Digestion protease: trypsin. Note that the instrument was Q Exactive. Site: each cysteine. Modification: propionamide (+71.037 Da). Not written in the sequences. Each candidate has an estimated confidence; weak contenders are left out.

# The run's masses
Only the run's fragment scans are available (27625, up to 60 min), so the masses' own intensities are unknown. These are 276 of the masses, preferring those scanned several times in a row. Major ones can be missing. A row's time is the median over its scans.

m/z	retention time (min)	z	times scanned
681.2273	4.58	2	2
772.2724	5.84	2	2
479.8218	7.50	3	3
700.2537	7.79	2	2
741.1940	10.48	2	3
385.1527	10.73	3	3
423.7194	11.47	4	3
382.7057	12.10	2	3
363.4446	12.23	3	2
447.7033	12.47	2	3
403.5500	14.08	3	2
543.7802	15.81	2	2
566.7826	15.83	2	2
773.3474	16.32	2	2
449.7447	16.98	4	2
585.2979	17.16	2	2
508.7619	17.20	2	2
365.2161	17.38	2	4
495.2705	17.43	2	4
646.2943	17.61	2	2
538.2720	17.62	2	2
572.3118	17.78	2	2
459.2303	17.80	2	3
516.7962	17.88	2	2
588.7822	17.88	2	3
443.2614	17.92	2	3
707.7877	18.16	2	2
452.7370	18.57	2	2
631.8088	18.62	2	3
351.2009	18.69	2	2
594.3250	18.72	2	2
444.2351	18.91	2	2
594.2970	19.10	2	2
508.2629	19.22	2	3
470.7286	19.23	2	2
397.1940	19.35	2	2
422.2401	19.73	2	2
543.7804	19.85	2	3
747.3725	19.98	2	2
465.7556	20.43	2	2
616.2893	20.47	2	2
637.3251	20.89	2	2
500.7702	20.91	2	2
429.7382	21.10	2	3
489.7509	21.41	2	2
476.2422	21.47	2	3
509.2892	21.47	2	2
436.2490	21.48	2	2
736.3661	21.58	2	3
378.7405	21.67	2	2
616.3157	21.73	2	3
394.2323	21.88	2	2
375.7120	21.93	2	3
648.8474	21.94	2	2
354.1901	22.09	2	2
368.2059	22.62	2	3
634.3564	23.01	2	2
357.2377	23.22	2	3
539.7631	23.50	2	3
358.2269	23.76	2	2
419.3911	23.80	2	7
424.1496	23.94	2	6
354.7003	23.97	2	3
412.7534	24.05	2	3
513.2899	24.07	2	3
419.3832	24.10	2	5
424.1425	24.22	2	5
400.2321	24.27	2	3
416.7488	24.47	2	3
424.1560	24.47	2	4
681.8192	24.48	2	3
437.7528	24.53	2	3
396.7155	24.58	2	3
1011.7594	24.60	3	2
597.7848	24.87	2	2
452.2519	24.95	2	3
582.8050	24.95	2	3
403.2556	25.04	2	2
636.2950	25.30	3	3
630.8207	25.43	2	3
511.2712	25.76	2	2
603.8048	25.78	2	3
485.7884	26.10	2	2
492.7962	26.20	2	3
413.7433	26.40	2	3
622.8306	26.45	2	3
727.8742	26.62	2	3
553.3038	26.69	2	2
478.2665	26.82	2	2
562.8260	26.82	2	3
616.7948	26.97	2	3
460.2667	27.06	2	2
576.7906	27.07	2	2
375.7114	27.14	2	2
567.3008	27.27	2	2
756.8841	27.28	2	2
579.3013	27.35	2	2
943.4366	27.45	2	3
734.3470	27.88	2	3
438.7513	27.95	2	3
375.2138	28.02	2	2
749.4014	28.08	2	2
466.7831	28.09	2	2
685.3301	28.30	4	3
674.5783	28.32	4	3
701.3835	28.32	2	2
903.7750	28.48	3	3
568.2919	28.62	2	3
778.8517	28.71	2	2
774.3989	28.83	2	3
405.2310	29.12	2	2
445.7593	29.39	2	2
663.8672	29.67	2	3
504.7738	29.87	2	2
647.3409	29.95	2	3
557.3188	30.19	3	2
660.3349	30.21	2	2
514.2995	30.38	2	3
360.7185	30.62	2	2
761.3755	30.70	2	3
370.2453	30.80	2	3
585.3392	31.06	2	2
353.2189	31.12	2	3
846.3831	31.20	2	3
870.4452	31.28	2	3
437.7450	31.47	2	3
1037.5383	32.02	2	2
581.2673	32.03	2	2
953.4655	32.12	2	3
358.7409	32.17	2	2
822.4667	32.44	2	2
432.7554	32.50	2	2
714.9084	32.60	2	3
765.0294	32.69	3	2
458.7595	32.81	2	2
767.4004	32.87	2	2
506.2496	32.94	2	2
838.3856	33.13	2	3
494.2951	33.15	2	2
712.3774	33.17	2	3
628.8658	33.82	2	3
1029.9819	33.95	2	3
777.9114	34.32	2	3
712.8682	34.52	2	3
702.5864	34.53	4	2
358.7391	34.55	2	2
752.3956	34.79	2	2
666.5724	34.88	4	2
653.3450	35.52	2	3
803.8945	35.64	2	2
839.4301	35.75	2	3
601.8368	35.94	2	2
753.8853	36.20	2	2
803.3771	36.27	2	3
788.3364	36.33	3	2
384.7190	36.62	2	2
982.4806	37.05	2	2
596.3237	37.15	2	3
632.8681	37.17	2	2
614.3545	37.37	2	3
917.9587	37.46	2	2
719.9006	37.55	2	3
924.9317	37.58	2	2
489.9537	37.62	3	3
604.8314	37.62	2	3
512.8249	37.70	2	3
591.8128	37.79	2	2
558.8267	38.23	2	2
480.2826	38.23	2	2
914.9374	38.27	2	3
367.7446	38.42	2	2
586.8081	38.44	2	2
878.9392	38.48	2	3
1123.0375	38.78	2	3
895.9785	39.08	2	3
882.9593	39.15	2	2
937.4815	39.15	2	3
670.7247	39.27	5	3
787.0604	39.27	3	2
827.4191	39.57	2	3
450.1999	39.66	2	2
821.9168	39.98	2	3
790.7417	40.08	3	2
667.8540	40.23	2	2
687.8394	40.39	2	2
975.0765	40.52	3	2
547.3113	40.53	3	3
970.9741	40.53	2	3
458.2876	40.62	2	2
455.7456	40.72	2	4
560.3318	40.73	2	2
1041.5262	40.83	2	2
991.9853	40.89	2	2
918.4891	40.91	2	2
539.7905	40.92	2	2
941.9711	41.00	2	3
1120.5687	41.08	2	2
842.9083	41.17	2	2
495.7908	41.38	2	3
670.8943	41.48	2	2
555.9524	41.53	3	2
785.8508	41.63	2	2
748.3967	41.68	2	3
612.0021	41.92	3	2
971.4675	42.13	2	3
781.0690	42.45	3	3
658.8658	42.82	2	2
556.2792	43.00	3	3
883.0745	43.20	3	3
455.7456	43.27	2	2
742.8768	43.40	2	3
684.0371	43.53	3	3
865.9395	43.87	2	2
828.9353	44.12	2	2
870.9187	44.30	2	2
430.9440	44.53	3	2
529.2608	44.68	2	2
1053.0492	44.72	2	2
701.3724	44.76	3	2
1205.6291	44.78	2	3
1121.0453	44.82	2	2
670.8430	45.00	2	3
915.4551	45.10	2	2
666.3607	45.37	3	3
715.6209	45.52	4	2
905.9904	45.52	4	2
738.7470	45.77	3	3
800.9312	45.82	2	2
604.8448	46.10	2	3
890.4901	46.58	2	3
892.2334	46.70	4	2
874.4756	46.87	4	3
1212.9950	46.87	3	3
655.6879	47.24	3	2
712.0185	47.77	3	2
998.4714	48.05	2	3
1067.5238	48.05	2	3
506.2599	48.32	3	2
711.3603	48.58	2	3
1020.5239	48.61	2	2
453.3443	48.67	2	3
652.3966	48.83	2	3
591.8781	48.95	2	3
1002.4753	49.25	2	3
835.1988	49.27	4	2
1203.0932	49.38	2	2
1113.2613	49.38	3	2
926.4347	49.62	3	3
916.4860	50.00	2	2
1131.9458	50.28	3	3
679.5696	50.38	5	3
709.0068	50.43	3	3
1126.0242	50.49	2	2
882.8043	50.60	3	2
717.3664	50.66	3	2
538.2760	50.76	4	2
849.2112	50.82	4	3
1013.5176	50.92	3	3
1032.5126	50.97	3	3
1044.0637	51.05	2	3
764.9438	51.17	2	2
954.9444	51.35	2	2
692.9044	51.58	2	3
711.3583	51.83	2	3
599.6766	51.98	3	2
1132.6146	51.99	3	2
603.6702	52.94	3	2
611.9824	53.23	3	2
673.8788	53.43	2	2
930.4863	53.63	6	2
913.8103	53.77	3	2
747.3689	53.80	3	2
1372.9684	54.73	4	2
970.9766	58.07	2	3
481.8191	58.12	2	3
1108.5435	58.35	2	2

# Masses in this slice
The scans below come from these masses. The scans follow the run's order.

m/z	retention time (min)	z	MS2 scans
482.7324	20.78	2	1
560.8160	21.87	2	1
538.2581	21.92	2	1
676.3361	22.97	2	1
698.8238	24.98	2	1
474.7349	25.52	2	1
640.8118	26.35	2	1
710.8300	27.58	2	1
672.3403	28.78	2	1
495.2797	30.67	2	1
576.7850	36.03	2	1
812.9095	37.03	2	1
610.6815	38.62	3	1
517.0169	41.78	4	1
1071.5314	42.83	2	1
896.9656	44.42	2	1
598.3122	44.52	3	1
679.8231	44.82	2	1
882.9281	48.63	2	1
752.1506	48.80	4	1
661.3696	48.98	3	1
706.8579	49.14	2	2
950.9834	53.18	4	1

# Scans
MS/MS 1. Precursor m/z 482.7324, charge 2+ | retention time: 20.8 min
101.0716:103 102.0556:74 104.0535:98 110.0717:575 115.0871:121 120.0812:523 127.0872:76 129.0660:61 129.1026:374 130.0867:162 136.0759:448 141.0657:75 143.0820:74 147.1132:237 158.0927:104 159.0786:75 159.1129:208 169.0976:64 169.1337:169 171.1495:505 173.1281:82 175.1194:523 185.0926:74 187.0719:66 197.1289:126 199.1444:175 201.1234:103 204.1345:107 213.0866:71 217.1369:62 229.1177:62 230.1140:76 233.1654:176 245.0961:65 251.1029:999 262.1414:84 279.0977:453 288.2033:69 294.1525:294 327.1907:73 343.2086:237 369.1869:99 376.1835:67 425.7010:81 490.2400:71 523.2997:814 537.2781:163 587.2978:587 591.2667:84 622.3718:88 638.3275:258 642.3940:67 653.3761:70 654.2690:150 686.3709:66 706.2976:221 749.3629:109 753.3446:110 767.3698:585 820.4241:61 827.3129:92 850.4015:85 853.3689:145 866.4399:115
Marked peaks:
175.1194	y(1) +R
343.2086	y(3) +PA
490.2400	y(4) +M(+15.99)
587.2978	y(5) +P
294.1525	y(5) 2+
686.3709	y(6) +V
279.0977	b(2) +DY
158.0927	y(1)-NH3
523.2997	y(5)-CH4SO
622.3718	y(6)-CH4SO
251.1029	a(2)
104.0535	imm(M)
136.0759	imm(Y)
Peptide candidates: {"DYVPM(+15.99)PAR": "99%"}
Probable second peptide in the scan: VVETGGFTR [z=2] - b(2) 199.1444, y(5) 537.2781, y(6) 638.3275, y(7) 767.3698, y(8) 866.4399

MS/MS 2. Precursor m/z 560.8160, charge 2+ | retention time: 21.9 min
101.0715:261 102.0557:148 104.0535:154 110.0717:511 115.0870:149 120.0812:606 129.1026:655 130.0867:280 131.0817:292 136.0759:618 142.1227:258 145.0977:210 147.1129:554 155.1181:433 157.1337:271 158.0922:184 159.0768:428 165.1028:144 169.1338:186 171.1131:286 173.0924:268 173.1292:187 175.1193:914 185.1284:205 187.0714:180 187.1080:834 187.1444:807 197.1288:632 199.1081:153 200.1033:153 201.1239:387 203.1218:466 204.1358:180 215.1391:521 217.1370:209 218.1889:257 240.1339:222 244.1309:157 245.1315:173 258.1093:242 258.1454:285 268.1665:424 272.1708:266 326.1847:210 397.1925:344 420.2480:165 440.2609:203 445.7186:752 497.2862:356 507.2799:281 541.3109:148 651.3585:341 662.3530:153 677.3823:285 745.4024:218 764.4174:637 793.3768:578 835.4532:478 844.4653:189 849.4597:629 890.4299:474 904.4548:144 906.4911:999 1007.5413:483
Marked peaks:
147.1129	y(1) +K
420.2480	y(4) +SSV
507.2799	y(5) +S
677.3823	y(7) +GL
764.4174	y(8) +S
835.4532	y(9) +A
906.4911	y(10) +A
1007.5413	y(11) +T
215.1391	b(2) +IT
129.1026	y(1)-H2O
130.0867	y(1)-NH3
197.1288	b(2)-H2O
268.1665	b(3)-H2O
187.1444	a(2)
240.1339	internal-SGL-H2O
244.1309	internal-TAA
258.1454	internal-SGL
Peptide candidates: {"ITAASGLSSSVK": "99%"}

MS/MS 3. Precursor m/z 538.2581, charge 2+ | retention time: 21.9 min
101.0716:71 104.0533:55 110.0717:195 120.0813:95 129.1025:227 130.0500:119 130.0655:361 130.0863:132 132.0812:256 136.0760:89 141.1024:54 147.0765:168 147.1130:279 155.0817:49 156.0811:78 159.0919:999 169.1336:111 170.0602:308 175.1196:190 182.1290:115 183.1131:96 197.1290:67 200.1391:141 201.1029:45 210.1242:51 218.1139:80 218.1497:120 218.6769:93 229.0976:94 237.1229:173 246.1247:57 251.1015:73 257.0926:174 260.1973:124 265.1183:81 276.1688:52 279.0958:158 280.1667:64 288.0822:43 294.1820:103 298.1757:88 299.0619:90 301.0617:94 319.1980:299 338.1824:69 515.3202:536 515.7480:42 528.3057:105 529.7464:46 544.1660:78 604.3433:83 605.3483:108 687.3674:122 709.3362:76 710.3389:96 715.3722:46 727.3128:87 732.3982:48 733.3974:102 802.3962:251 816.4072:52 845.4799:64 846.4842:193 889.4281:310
Marked peaks:
147.1130	y(1) +K
218.1497	y(2) +A
319.1980	y(3) +T
515.3202	y(5) +PV
687.3674	y(7) +GD
802.3962	y(8) +N(+0.98)
889.4281	y(9) +S
129.1025	y(1)-H2O
130.0863	y(1)-NH3
200.1391	y(2)-H2O
544.1660	b(5)-NH3
246.1247	a(2)
529.7464	parent-NH3 2+
280.1667	internal-PVT-H2O
288.0822	internal-N(+0.98)GD
298.1757	internal-PVT
159.0919	imm(W)
Peptide candidates: {"WSN(+0.98)GDPVTAK": "99%"}

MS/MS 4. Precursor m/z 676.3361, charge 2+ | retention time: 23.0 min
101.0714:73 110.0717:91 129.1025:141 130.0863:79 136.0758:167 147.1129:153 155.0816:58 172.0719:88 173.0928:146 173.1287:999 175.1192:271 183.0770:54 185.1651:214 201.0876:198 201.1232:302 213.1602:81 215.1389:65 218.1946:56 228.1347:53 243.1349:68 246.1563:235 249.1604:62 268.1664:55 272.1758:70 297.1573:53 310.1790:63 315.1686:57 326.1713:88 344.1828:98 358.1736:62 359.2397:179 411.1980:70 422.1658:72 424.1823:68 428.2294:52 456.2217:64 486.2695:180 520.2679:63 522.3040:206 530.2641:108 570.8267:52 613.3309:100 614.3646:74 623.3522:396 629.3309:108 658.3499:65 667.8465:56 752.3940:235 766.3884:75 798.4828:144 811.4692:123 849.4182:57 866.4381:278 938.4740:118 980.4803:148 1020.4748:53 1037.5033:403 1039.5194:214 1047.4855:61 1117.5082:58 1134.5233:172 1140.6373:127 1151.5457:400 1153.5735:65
Marked peaks:
175.1192	y(1) +R
246.1563	y(2) +A
359.2397	y(3) +L
522.3040	y(4) +Y
623.3522	y(5) +T
752.3940	y(6) +E
866.4381	y(7) +N
980.4803	y(8) +N
1037.5033	y(9) +G
1151.5457	y(10) +N
201.1232	b(2) +SL
315.1686	b(3) +N
849.4182	y(7)-NH3
1020.4748	y(9)-NH3
1134.5233	y(10)-NH3
297.1573	b(3)-H2O
173.1287	a(2)
172.0719	internal-NG
228.1347	internal-LN
136.0758	imm(Y)
Peptide candidates: {"SLNGNNETYLAR": "99%"}

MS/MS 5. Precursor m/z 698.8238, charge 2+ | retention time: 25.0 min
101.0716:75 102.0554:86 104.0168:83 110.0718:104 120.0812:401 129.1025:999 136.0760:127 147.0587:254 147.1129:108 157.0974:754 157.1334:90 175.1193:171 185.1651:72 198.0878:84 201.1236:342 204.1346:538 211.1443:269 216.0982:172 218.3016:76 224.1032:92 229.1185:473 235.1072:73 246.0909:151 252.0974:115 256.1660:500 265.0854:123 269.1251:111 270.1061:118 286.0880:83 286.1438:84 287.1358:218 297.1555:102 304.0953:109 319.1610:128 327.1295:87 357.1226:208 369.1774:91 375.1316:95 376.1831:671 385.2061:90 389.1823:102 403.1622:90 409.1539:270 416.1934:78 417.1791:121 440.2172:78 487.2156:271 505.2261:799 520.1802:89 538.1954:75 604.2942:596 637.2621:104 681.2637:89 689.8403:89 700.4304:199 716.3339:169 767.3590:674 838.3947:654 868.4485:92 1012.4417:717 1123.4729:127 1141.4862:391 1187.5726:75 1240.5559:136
Marked peaks:
147.1129	y(1) +K
204.1346	y(2) +G
319.1610	y(3) +D
376.1831	y(4) +G
505.2261	y(5) +E
604.2942	y(6) +V
767.3590	y(7) +Y
838.3947	y(8) +A
1012.4417	y(9) +C
1141.4862	y(10) +E
1240.5559	y(11) +V
157.0974	b(2) +GV
256.1660	b(3) +V
385.2061	b(4) +E
487.2156	y(5)-H2O
1123.4729	y(10)-H2O
129.1025	a(2)
201.1236	internal-VE-CO
229.1185	internal-VE
235.1072	internal-AY
246.0909	internal-CA
286.0880	internal-EC-H2O
304.0953	internal-EC
357.1226	internal-ECA-H2O
375.1316	internal-ECA
403.1622	internal-VEC
409.1539	internal-CAY
538.1954	internal-ECAY
102.0554	imm(E)
136.0760	imm(Y)
Peptide candidates: {"GVVECAYVEGDGK": "99%"}

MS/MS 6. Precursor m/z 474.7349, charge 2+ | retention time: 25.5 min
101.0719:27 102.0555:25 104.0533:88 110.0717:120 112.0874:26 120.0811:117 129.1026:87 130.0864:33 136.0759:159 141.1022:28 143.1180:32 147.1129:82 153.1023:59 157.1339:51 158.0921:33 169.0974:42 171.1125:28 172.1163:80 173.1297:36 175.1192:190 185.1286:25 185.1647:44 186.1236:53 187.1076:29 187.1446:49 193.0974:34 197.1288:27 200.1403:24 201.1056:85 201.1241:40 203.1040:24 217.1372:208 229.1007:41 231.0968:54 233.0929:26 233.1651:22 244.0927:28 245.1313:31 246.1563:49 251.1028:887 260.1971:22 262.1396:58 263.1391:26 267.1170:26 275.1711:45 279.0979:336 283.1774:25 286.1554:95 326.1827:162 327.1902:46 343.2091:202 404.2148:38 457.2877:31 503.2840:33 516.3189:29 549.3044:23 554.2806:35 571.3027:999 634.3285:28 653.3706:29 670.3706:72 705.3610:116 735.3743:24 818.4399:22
Relative to scan 1, this peptide measures about 16.00 Da lighter. The peaks in common include that scan's b(2), y(1) and y(3). Moved by the same mass, divided by the ion's charge: scan 1's y(5) to 571.3027, y(5) 2+ to 286.1554, y(6) to 670.3706.
Marked peaks:
175.1192	y(1) +R
246.1563	y(2) +A
343.2091	y(3) +P
571.3027	y(5) +PM
286.1554	y(5) 2+
670.3706	y(6) +V
279.0979	b(2) +DY
158.0921	y(1)-NH3
326.1827	y(3)-NH3
554.2806	y(5)-NH3
251.1028	a(2)
141.1022	internal-PA-CO
169.0974	internal-PA
197.1288	internal-VP
201.1056	internal-PM-CO
229.1007	internal-PM
263.1391	internal-YV
104.0533	imm(M)
112.0874	imm(R-NH3)
136.0759	imm(Y)
Peptide candidates: {"DYVPMPAR": "98%"}
Probable second peptide in the scan: MIAMVEGAK [z=2] - y(1) 147.1129, b(2) 245.1313, y(3) 275.1711, y(4) 404.2148, y(5) 503.2840, y(7) 705.3610, y(8) 818.4399

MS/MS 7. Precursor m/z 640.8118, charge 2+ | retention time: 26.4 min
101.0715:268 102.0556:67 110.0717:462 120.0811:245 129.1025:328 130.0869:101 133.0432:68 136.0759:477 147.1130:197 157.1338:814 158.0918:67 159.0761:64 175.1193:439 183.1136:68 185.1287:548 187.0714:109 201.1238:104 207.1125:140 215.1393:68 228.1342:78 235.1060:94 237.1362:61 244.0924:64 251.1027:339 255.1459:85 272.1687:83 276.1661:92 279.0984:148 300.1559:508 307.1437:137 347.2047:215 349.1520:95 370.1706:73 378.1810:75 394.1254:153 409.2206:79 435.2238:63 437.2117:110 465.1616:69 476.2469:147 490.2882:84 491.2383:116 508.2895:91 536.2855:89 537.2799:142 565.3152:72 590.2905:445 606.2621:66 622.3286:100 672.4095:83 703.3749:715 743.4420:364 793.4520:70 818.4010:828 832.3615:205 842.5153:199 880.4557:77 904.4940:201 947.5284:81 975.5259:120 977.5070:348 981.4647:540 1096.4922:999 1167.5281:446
Marked peaks:
175.1193	y(1) +R
276.1661	y(2) +T
347.2047	y(3) +A
476.2469	y(4) +E
590.2905	y(5) +N
703.3749	y(6) +L
818.4010	y(7) +D
981.4647	y(8) +Y
491.2383	y(8) 2+
1096.4922	y(9) +D
1167.5281	y(10) +A
185.1287	b(2) +LA
300.1559	b(3) +D
158.0918	y(1)-NH3
157.1338	a(2)
159.0761	internal-AD-CO
187.0714	internal-AD
228.1342	internal-LN
244.0924	internal-NE
251.1027	internal-DY-CO
279.0984	internal-DY
394.1254	internal-DYD
465.1616	internal-ADYD
102.0556	imm(E)
136.0759	imm(Y)
Peptide candidates: {"LADYDLNEATR": "99%"}

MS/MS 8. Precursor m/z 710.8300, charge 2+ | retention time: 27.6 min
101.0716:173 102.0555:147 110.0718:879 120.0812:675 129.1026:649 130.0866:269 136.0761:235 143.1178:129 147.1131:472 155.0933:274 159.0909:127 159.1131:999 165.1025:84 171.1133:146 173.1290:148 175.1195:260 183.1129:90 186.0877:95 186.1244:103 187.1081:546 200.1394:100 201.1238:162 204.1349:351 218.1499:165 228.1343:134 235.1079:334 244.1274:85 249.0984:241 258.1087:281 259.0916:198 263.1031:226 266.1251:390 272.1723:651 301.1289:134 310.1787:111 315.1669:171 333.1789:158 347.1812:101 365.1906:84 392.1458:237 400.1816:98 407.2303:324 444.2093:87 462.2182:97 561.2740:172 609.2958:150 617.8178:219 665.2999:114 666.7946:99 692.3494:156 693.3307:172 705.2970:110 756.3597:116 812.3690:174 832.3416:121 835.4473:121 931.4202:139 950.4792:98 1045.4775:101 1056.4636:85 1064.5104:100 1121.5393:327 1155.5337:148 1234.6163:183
Marked peaks:
147.1131	y(1) +K
204.1349	y(2) +G
333.1789	y(3) +E
462.2182	y(4) +E
609.2958	y(5) +F
756.3597	y(6) +F
1056.4636	y(9) +NAD
1155.5337	y(10) +V
266.1251	b(2) +HQ
365.1906	b(3) +V
665.2999	b(6) +NAD
812.3690	b(7) +F
129.1026	y(1)-H2O
130.0866	y(1)-NH3
186.1244	y(2)-H2O
187.1081	y(2)-NH3
315.1669	y(3)-H2O
444.2093	y(4)-H2O
249.0984	b(2)-NH3
347.1812	b(3)-H2O
400.1816	internal-VNAD
101.0716	imm(Q)
102.0555	imm(E)
110.0718	imm(H)
120.0812	imm(F)
Peptide candidates: {"HQVNADFFEEGK": "99%"}

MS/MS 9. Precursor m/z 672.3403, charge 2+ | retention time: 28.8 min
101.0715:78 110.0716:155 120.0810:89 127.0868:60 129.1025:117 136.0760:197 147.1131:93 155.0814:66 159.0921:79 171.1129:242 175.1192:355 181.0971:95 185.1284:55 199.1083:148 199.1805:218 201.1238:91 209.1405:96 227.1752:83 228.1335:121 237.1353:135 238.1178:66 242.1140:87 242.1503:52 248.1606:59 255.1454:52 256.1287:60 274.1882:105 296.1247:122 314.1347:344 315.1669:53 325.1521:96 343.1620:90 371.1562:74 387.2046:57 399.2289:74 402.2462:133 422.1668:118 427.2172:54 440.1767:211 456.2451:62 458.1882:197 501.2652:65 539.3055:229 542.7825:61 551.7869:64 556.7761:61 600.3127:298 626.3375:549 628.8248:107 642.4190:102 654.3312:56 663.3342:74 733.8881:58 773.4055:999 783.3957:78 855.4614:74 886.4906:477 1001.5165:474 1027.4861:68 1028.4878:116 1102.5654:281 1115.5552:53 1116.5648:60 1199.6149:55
Marked peaks:
175.1192	y(1) +R
274.1882	y(2) +V
402.2462	y(3) +Q
539.3055	y(4) +H
626.3375	y(5) +S
773.4055	y(6) +F
387.2046	y(6) 2+
886.4906	y(7) +I
1001.5165	y(8) +D
501.2652	y(8) 2+
1102.5654	y(9) +T
551.7869	y(9) 2+
1199.6149	y(10) +P
600.3127	y(10) 2+
628.8248	y(11) 2+ +G
242.1140	b(3) +SGP
343.1620	b(4) +T
458.1882	b(5) +D
542.7825	y(9)-H2O 2+
325.1521	b(4)-H2O
440.1767	b(5)-H2O
315.1669	a(4)
663.3342	parent-H2O 2+
127.0868	internal-GP-CO
155.0814	internal-GP
171.1129	internal-PT-CO
181.0971	internal-PT-H2O
199.1083	internal-PT
228.1335	internal-QV
238.1178	internal-GPT-H2O
256.1287	internal-GPT
296.1247	internal-PTD-H2O
314.1347	internal-PTD
371.1562	internal-GPTD
427.2172	internal-PTDI
101.0715	imm(Q)
110.0716	imm(H)
120.0810	imm(F)
Peptide candidates: {"SGPTDIFSHQVR": "99%"}

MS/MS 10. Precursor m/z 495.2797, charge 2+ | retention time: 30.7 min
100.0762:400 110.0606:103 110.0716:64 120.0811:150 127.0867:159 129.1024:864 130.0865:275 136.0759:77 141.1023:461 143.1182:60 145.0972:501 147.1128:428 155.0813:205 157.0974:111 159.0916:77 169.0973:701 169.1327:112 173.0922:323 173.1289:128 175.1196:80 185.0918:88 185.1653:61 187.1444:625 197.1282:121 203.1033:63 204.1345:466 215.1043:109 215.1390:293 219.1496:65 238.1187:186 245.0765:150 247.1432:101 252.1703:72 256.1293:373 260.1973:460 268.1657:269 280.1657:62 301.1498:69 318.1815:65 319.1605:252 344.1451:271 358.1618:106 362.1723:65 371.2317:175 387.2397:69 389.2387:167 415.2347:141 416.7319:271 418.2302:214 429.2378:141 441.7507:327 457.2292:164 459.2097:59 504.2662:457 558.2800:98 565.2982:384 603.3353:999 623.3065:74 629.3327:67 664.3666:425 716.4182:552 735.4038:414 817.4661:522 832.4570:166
Marked peaks:
147.1128	y(1) +K
260.1973	y(2) +L
389.2387	y(3) +E
504.2662	y(4) +D
603.3353	y(5) +V
716.4182	y(6) +L
817.4661	y(7) +T
173.0922	b(2) +AT
129.1024	y(1)-H2O
130.0865	y(1)-NH3
371.2317	y(3)-H2O
155.0813	b(2)-H2O
256.1293	b(3)-H2O
145.0972	a(2)
344.1451	internal-VDE
358.1618	internal-DEL
429.2378	internal-TLVD
457.2292	internal-LVDE
Peptide candidates: {"ATTLVDELK": "99%"}

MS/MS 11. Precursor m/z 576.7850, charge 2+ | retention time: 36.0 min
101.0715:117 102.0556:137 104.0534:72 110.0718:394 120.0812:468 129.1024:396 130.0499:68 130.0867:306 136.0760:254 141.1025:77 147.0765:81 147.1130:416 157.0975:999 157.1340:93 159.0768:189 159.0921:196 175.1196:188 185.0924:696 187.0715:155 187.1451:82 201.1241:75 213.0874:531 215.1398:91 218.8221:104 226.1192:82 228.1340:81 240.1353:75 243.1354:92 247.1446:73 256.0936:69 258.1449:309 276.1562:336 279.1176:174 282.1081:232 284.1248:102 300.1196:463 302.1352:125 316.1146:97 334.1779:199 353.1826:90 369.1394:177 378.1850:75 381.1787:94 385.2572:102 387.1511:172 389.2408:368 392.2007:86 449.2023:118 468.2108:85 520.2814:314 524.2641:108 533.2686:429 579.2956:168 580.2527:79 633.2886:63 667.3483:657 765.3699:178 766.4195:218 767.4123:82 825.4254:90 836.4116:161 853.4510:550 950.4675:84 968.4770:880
Marked peaks:
147.1130	y(1) +K
276.1562	y(2) +E
389.2408	y(3) +L
520.2814	y(4) +M
667.3483	y(5) +F
334.1779	y(5) 2+
766.4195	y(6) +V
853.4510	y(7) +S
968.4770	y(8) +D
533.2686	y(9) 2+ +P
185.0924	b(2) +SP
300.1196	b(3) +D
387.1511	b(4) +S
633.2886	b(6) +VF
129.1024	y(1)-H2O
130.0867	y(1)-NH3
258.1449	y(2)-H2O
950.4675	y(8)-H2O
524.2641	y(9)-H2O 2+
282.1081	b(3)-H2O
369.1394	b(4)-H2O
468.2108	b(5)-H2O
157.0975	a(2)
213.0874	internal-PD
215.1398	internal-LE-CO
243.1354	internal-LE
247.1446	internal-VF
279.1176	internal-FM
284.1248	internal-DSV-H2O
302.1352	internal-DSV
378.1850	internal-VFM
392.2007	internal-FML
449.2023	internal-DSVF
102.0556	imm(E)
104.0534	imm(M)
120.0812	imm(F)
Peptide candidates: {"SPDSVFMLEK": "99%"}

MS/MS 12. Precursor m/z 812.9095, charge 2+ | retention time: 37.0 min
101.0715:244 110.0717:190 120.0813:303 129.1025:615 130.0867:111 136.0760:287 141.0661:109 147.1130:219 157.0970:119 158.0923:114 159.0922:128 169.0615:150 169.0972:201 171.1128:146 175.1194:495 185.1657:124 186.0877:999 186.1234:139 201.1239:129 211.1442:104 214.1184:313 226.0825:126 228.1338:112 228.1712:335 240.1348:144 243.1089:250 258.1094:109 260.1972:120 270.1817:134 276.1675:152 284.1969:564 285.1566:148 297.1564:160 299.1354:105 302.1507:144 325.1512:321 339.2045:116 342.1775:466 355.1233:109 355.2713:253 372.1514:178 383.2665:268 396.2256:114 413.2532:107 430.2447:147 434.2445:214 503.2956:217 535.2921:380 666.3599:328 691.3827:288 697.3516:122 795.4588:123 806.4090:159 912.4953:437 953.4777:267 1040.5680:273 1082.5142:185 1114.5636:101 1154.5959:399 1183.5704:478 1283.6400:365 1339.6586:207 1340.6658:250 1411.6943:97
Marked peaks:
175.1194	y(1) +R
276.1675	y(2) +T
503.2956	y(4) +NL
666.3599	y(5) +Y
912.4953	y(7) +VF
1154.5959	y(9) +NQ
1283.6400	y(10) +E
1411.6943	y(11) +Q
214.1184	b(2) +VN
342.1775	b(3) +Q
158.0923	y(1)-NH3
697.3516	y(11)-H2O 2+
325.1512	b(3)-NH3
186.1234	a(2)
372.1514	internal-NQE
101.0715	imm(Q)
120.0813	imm(F)
136.0760	imm(Y)
Peptide candidates: {"VNQENQVFYNLTR": "99%"}
Probable second peptide in the scan: ANVGVTEFDGVTCLK [z=2] - y(1) 147.1130, b(2) 186.0877, y(2) 260.1972, b(3) 285.1566, y(3) 434.2445, y(4) 535.2921, y(6) 691.3827, y(7) 806.4090, y(8) 953.4777, y(9) 1082.5142, y(10) 1183.5704, y(12) 1339.6586

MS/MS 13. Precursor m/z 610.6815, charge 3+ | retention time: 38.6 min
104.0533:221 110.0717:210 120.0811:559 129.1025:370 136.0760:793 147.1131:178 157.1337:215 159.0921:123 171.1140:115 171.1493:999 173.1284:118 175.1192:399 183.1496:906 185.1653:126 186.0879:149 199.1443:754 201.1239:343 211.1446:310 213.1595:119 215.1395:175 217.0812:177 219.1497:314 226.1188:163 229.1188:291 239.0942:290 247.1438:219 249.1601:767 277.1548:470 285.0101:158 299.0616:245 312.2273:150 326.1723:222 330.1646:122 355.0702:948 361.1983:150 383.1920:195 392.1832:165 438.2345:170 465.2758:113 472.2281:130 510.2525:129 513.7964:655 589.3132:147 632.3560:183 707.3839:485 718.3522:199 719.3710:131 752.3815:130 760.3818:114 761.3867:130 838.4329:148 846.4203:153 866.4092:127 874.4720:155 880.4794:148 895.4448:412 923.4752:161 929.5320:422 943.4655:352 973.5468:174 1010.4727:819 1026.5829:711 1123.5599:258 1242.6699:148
Marked peaks:
147.1131	y(1) +K
632.3560	y(5)
929.5320	y(8) +PTV
465.2758	y(8) 2+
1026.5829	y(9) +P
513.7964	y(9) 2+
1242.6699	y(11) +DT
199.1443	b(2) +VV
312.2273	b(3) +L
129.1025	y(1)-H2O
171.1493	a(2)
330.1646	internal-LDT
392.1832	internal-YLD
136.0760	imm(Y)
Peptide candidates: {"VVLYLDTPPTVDELKK": "90%"}

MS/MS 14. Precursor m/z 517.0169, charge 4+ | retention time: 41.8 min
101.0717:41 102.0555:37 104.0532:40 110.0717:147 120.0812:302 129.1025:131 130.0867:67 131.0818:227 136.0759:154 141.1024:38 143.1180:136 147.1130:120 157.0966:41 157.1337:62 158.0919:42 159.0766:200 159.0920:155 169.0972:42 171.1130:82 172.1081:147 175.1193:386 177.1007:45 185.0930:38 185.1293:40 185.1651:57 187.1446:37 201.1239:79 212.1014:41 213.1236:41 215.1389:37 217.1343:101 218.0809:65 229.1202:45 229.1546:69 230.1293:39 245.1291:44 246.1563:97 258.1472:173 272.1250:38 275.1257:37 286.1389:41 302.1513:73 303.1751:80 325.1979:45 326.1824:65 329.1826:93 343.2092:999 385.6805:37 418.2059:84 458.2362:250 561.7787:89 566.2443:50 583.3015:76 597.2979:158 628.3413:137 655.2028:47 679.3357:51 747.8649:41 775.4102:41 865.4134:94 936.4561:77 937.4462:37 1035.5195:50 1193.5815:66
Marked peaks:
175.1193	y(1) +R
246.1563	y(2) +A
343.2092	y(3) +P
172.1081	y(3) 2+
458.2362	y(4) +D
775.4102	y(7) +FGI
159.0766	b(2) +SA
258.1472	b(3) +V
329.1826	b(4) +A
628.3413	b(6) +WL
561.7787	b(10) 2+
1193.5815	b(11) +A
597.2979	b(11) 2+
747.8649	b(14) 2+ +PFG
158.0919	y(1)-NH3
325.1979	y(3)-H2O
326.1824	y(3)-NH3
131.0818	a(2)
141.1024	internal-AP-CO
143.1180	internal-AV-CO
169.0972	internal-AP
171.1130	internal-AV
201.1239	internal-ID-CO
217.1343	internal-PF-CO
229.1202	internal-ID
245.1291	internal-PF
275.1257	internal-HH
286.1389	internal-GID
302.1513	internal-PFG
110.0717	imm(H)
120.0812	imm(F)
136.0759	imm(Y)
159.0920	imm(W)
Peptide candidates: {"SAVAWLYHHGAPFGIDPAR": "99%"}

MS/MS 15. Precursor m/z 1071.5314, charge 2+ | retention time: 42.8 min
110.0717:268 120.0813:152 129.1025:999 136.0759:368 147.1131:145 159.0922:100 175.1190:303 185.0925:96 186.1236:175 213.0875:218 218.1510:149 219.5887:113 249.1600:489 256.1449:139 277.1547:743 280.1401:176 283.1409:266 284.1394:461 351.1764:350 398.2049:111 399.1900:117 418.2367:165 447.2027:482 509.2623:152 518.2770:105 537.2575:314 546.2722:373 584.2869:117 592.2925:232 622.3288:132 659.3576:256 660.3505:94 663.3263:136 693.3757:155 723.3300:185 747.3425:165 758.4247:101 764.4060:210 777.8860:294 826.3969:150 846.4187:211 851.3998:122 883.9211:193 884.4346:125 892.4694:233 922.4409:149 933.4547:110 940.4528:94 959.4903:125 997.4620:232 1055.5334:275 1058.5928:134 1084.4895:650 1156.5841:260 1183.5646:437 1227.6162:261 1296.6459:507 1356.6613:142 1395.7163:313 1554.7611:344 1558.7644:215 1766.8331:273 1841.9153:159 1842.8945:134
Marked peaks:
147.1131	y(1) +K
218.1510	y(2) +A
418.2367	y(4) +AE
592.2925	y(6) +SS
663.3263	y(7) +A
826.3969	y(8) +Y
997.4620	y(10) +GN
1084.4895	y(11) +S
1183.5646	y(12) +V
1296.6459	y(13) +L
1395.7163	y(14) +V
1558.7644	y(15) +Y
1841.9153	y(17) +PW
398.2049	b(4)
584.2869	b(5) +W
747.3425	b(6) +Y
846.4187	b(7) +V
959.4903	b(8) +L
129.1025	y(1)-H2O
922.4409	y(9)-H2O
283.1409	b(3)-H2O
447.2027	internal-PWY
546.2722	internal-PWYV
659.3576	internal-PWYVL
758.4247	internal-PWYVLV
136.0759	imm(Y)
159.0922	imm(W)
Peptide candidates: {"DGKPWYVLVSGNYASSAEAK": "99%"}

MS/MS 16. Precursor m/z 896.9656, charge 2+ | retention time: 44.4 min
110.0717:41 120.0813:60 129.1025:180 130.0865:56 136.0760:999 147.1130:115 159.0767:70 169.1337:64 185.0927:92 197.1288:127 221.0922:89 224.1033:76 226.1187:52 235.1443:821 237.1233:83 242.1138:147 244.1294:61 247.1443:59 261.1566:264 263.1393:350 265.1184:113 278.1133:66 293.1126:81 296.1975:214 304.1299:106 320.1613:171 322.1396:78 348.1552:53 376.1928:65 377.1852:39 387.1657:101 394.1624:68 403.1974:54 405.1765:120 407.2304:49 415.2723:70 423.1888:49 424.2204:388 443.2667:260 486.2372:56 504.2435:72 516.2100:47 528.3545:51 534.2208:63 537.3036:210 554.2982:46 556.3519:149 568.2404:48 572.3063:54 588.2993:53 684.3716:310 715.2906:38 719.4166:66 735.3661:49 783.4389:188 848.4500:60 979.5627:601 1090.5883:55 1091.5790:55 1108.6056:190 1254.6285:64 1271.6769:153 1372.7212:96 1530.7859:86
Marked peaks:
147.1130	y(1) +K
261.1566	y(2) +N
424.2204	y(3) +Y
537.3036	y(4) +I
684.3716	y(5) +F
783.4389	y(6) +V
979.5627	y(8) +PV
1108.6056	y(9) +E
1271.6769	y(10) +Y
1372.7212	y(11) +T
1530.7859	y(13) +GT
263.1393	b(2) +VY
320.1613	b(3) +G
129.1025	y(1)-H2O
130.0865	y(1)-NH3
244.1294	y(2)-NH3
1090.5883	y(9)-H2O
1091.5790	y(9)-NH3
403.1974	b(4)-H2O
504.2435	b(5)-H2O
235.1443	a(2)
159.0767	internal-GT
169.1337	internal-PV-CO
197.1288	internal-PV
221.0922	internal-YG
237.1233	internal-TY-CO
247.1443	internal-VF
265.1184	internal-TY
278.1133	internal-YN
293.1126	internal-YE
296.1975	internal-PVV
304.1299	internal-YGT-H2O
322.1396	internal-YGT
394.1624	internal-TYE
423.1888	internal-YGTT
443.2667	internal-PVVF
556.3519	internal-PVVFI
719.4166	internal-PVVFIY
120.0813	imm(F)
136.0760	imm(Y)
Peptide candidates: {"VYGTTYEPVVFIYNK": "99%"}

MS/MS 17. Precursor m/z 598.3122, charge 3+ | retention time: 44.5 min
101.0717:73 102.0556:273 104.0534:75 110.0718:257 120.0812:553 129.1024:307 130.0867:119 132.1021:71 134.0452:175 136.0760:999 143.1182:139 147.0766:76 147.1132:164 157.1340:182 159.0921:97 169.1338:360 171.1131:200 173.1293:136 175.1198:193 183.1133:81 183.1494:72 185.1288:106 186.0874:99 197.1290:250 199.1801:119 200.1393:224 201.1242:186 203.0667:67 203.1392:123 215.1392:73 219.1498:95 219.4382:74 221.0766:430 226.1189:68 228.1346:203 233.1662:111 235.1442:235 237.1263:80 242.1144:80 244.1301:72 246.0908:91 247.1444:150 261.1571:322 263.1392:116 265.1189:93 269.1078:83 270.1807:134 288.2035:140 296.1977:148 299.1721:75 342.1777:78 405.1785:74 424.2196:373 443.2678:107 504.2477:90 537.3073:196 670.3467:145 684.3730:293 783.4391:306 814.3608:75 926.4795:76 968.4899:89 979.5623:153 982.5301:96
Same neutral mass as scan 16, at another charge and at about the same time. The peaks in common include that scan's b(2), y(1), y(2), y(3), y(4), y(5), y(6) and y(8).
Marked peaks:
147.1132	y(1) +K
261.1571	y(2) +N
424.2196	y(3) +Y
537.3073	y(4) +I
684.3730	y(5) +F
783.4391	y(6) +V
979.5623	y(8) +PV
263.1392	b(2) +VY
814.3608	b(7)
129.1024	y(1)-H2O
130.0867	y(1)-NH3
244.1301	y(2)-NH3
504.2477	b(5)-H2O
235.1442	a(2)
296.1977	internal-PVV
443.2678	internal-PVVF
102.0556	imm(E)
120.0812	imm(F)
136.0760	imm(Y)
Peptide candidates: {"VYGTTYEPVVFIYNK": "99%"}

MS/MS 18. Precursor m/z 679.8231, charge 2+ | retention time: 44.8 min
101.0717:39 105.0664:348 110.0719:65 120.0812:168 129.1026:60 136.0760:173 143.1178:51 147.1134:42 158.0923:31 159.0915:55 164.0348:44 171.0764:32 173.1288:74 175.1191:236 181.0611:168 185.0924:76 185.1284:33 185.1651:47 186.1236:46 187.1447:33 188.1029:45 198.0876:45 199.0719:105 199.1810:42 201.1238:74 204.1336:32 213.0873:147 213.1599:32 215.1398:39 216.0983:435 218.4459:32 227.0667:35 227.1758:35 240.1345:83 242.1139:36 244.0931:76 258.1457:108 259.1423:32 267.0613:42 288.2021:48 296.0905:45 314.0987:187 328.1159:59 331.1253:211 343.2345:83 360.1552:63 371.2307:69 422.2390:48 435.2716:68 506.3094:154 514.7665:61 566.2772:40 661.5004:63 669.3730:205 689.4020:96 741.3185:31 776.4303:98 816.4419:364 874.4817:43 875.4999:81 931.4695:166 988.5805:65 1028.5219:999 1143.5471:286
Marked peaks:
175.1191	y(1) +R
288.2021	y(2) +I
435.2716	y(3) +F
506.3094	y(4) +A
669.3730	y(5) +Y
816.4419	y(6) +F
931.4695	y(7) +D
1028.5219	y(8) +P
514.7665	y(8) 2+
1143.5471	y(9) +D
216.0983	b(2) +SQ
331.1253	b(3) +D
158.0923	y(1)-NH3
198.0876	b(2)-H2O
199.0719	b(2)-NH3
314.0987	b(3)-NH3
188.1029	a(2)
185.0924	internal-DP-CO
213.0873	internal-DP
244.0931	internal-QD
328.1159	internal-DPD
360.1552	internal-PDF
101.0717	imm(Q)
120.0812	imm(F)
136.0760	imm(Y)
Peptide candidates: {"SQDPDFYAFIR": "99%"}

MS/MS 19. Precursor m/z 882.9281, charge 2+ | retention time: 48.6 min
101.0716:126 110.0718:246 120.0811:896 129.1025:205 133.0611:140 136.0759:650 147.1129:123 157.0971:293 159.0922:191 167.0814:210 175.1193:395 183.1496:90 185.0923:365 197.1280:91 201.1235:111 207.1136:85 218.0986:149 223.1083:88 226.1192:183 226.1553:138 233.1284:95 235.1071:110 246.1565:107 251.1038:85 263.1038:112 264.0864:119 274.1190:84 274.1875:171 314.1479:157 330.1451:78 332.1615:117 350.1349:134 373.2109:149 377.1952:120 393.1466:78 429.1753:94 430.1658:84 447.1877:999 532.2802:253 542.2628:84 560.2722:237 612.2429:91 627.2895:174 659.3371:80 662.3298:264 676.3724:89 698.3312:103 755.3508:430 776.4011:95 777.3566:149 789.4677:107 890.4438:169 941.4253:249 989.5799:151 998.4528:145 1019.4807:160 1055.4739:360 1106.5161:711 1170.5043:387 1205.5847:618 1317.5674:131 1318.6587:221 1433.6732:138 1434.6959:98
Marked peaks:
175.1193	y(1) +R
274.1875	y(2) +V
662.3298	y(5) +MQE
777.3566	y(6) +D
890.4438	y(7) +I
1019.4807	y(8) +E
1106.5161	y(9) +S
1205.5847	y(10) +V
1318.6587	y(11) +I
185.0923	b(2) +PS
332.1615	b(3) +F
447.1877	b(4) +D
560.2722	b(5) +I
659.3371	b(6) +V
167.0814	b(2)-H2O
314.1479	b(3)-H2O
429.1753	b(4)-H2O
542.2628	b(5)-H2O
157.0971	a(2)
532.2802	a(5)
207.1136	internal-SF-CO
235.1071	internal-SF
263.1038	internal-FD
350.1349	internal-SFD
101.0716	imm(Q)
120.0811	imm(F)
Peptide candidates: {"PSFDIVSEIDMQEVR": "99%"}

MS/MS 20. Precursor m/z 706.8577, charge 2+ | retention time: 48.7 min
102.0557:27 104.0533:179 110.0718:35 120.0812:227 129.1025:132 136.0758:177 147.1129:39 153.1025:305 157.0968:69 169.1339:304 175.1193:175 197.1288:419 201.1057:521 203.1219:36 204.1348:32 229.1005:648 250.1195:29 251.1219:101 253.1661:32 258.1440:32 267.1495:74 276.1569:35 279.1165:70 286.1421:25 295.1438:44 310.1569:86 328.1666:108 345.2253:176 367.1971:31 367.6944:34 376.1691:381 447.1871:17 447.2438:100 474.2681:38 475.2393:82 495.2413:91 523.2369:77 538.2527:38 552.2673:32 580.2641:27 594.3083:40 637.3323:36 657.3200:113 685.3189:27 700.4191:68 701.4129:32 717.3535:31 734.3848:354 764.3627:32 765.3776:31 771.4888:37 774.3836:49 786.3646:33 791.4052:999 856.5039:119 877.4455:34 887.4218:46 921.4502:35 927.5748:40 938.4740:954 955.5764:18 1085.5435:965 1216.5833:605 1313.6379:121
Marked peaks:
175.1193	y(1) +R
345.2253	y(3) +GL
474.2681	y(4) +E
637.3323	y(5) +Y
734.3848	y(6) +P
367.6944	y(6) 2+
791.4052	y(7) +G
938.4740	y(8) +F
1085.5435	y(9) +F
1216.5833	y(10) +M
1313.6379	y(11) +P
657.3200	y(11) 2+
197.1288	b(2) +VP
328.1666	b(3) +M
475.2393	b(4) +F
717.3535	y(6)-NH3
774.3836	y(7)-NH3
310.1569	b(3)-H2O
169.1339	a(2)
447.2438	a(4)
201.1057	internal-PM-CO
229.1005	internal-PM
251.1219	internal-MF-CO
267.1495	internal-FF-CO
279.1165	internal-MF
295.1438	internal-FF
376.1691	internal-PMF
447.1871	internal-GPYE
523.2369	internal-PMFF
580.2641	internal-PMFFG
102.0557	imm(E)
104.0533	imm(M)
120.0812	imm(F)
136.0758	imm(Y)
Peptide candidates: {"VPMFFGPYEGLR": "99%"}
Probable second peptide in the scan: LRPYLGVGVNYTTFFDEK [z=3] - y(1) 147.1129, y(2) 276.1569, y(4) 538.2527, y(5) 685.3189, b(6) 700.4191, y(6) 786.3646, b(8) 856.5039, y(7) 887.4218, b(9) 955.5764

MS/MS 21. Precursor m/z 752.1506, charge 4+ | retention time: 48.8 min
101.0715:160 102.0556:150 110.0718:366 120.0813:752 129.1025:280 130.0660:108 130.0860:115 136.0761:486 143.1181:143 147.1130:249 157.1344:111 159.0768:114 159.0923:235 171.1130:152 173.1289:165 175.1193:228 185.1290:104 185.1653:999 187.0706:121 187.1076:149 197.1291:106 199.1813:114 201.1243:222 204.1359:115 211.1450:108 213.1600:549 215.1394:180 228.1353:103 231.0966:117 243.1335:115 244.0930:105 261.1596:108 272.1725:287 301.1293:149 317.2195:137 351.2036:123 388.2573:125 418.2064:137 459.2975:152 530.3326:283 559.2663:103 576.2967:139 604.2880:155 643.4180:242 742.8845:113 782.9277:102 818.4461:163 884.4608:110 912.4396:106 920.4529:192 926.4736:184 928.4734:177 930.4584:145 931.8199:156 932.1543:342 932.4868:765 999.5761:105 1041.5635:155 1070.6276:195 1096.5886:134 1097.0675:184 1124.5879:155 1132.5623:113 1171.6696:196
Marked peaks:
147.1130	y(1) +K
317.2195	y(3) +GL
388.2573	y(4) +A
530.3326	y(6) +AA
643.4180	y(7) +I
999.5761	y(11)
1070.6276	y(12) +A
1171.6696	y(13) +T
782.9277	y(17) 2+
818.4461	y(18) 2+ +A
932.4868	y(20) 2+ +PM
1096.5886	y(24) 2+
931.8199	y(29) 3+
213.1600	b(2) +VL
459.2975	b(4) +FV
928.4734	b(9)
1041.5635	b(10) +I
1132.5623	b(23) 2+
129.1025	y(1)-H2O
130.0860	y(1)-NH3
1124.5879	b(11)-H2O
185.1653	a(2)
143.1181	internal-GI-CO
157.1344	internal-IA-CO
159.0768	internal-AD-CO
171.1130	internal-GI
185.1290	internal-IA
187.0706	internal-AD
197.1291	internal-IT-H2O
215.1394	internal-IT
228.1353	internal-GGI
261.1596	internal-LF
101.0715	imm(Q)
110.0718	imm(H)
120.0813	imm(F)
932.1543	y(29) 3+ iso1
Peptide candidates: {"VLFVMSHGGITPMAAGQHTAADAVIAAAGLK": "99%"}

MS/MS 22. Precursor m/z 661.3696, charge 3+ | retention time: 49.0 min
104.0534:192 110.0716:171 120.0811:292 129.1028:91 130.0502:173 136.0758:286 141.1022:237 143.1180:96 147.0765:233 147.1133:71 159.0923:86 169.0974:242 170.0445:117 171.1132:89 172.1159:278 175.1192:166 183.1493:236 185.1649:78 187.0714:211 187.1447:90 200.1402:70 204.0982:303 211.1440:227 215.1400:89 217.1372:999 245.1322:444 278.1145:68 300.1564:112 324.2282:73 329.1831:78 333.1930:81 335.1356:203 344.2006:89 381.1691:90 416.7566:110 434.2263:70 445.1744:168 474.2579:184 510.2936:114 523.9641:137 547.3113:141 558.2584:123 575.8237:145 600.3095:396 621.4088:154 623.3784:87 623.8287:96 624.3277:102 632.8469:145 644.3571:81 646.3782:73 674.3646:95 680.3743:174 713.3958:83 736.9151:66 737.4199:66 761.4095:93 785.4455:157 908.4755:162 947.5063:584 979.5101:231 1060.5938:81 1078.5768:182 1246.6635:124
Marked peaks:
175.1192	y(1) +R
600.3095	y(5)
713.3958	y(6) +L
947.5063	y(8) +PH
474.2579	y(8) 2+
1060.5938	y(9) +I
1246.6635	y(11) +GE
623.8287	y(11) 2+
680.3743	y(12) 2+ +L
736.9151	y(13) 2+ +L
785.4455	y(14) 2+ +P
245.1322	b(2) +ML
217.1372	a(2)
300.1564	internal-LGE
324.2282	internal-PLL
510.2936	internal-PLLGE
623.3784	internal-PLLGEI
644.3571	internal-PHLPQA
104.0534	imm(M)
110.0716	imm(H)
624.3277	y(11) 2+ iso1
737.4199	y(13) 2+ iso1
Peptide candidates: {"MLPAPLLGEIPHLPQAER": "99%"}

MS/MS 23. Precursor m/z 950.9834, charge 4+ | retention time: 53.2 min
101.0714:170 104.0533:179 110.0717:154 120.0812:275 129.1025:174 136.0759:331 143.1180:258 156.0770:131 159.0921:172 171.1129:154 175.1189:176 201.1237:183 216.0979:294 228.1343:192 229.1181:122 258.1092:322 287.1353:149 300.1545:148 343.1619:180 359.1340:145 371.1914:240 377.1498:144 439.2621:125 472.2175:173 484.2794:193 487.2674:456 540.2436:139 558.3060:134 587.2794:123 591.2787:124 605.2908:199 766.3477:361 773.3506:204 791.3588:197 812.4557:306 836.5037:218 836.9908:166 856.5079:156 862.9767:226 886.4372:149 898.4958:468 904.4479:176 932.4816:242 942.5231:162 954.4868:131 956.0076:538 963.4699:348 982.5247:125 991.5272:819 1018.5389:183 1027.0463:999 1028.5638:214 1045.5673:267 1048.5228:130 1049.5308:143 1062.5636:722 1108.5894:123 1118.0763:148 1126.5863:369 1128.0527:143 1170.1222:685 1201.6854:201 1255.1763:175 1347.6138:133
Marked peaks:
605.2908	y(6)
1108.5894	y(10)
812.4557	y(15) 2+
862.9767	y(16) 2+ +T
898.4958	y(17) 2+ +A
956.0076	y(18) 2+ +D
991.5272	y(19) 2+ +A
1027.0463	y(20) 2+ +A
1062.5636	y(21) 2+ +A
1126.5863	y(22) 2+ +Q
1170.1222	y(23) 2+ +S
1255.1763	y(25) 2+ +GI
377.1498	b(4)
591.2787	b(6) +LT
791.3588	b(8) +EA
904.4479	b(9) +L
1347.6138	b(14)
129.1025	y(1)-H2O
587.2794	y(6)-H2O
982.5247	y(19)-H2O 2+
1018.5389	y(20)-NH3 2+
1118.0763	y(22)-NH3 2+
359.1340	b(4)-H2O
472.2175	b(5)-H2O
773.3506	b(8)-H2O
886.4372	b(9)-H2O
143.1180	internal-LG-CO
171.1129	internal-LG
201.1237	internal-IS
216.0979	internal-SQ
258.1092	internal-AAD
287.1353	internal-SQA
371.1914	internal-EALG
101.0714	imm(Q)
104.0533	imm(M)
110.0717	imm(H)
120.0812	imm(F)
Peptide candidates: {"SGMTLTEALGNSQGISQAAADATGVFVIRPLHGTQGDK isolated at M+2": "60%", "SGMTLTEALGN(+0.98)SQGISQAAADATGVFVIRPLHGTQGDK isolated at M+1": "20%", "SGMTLTEALGNSQ(+0.98)GISQAAADATGVFVIRPLHGTQGDK isolated at M+1": "5%"}
Either deamidation, or the instrument picked a heavier isotope.

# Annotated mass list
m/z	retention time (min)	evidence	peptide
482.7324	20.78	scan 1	DYVPM(+15.99)PAR
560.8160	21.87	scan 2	ITAASGLSSSVK
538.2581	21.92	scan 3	WSN(+0.98)GDPVTAK
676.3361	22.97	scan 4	SLNGNNETYLAR
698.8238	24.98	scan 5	GVVECAYVEGDGK
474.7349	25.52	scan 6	DYVPMPAR
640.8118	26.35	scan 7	LADYDLNEATR
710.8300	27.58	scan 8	HQVNADFFEEGK
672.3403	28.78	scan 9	SGPTDIFSHQVR
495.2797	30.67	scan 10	ATTLVDELK
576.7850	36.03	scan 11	SPDSVFMLEK
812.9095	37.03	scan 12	VNQENQVFYNLTR
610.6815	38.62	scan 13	VVLYLDTPPTVDELKK
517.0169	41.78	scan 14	SAVAWLYHHGAPFGIDPAR
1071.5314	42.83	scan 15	DGKPWYVLVSGNYASSAEAK
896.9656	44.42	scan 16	VYGTTYEPVVFIYNK
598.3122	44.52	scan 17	VYGTTYEPVVFIYNK
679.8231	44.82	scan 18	SQDPDFYAFIR
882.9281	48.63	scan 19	PSFDIVSEIDMQEVR
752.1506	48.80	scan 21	VLFVMSHGGITPMAAGQHTAADAVIAAAGLK
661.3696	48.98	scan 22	MLPAPLLGEIPHLPQAER
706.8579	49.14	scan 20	VPMFFGPYEGLR
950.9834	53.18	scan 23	SGMTLTEALGNSQGISQAAADATGVFVIRPLHGTQGDK isolated at M+2 (uncertain)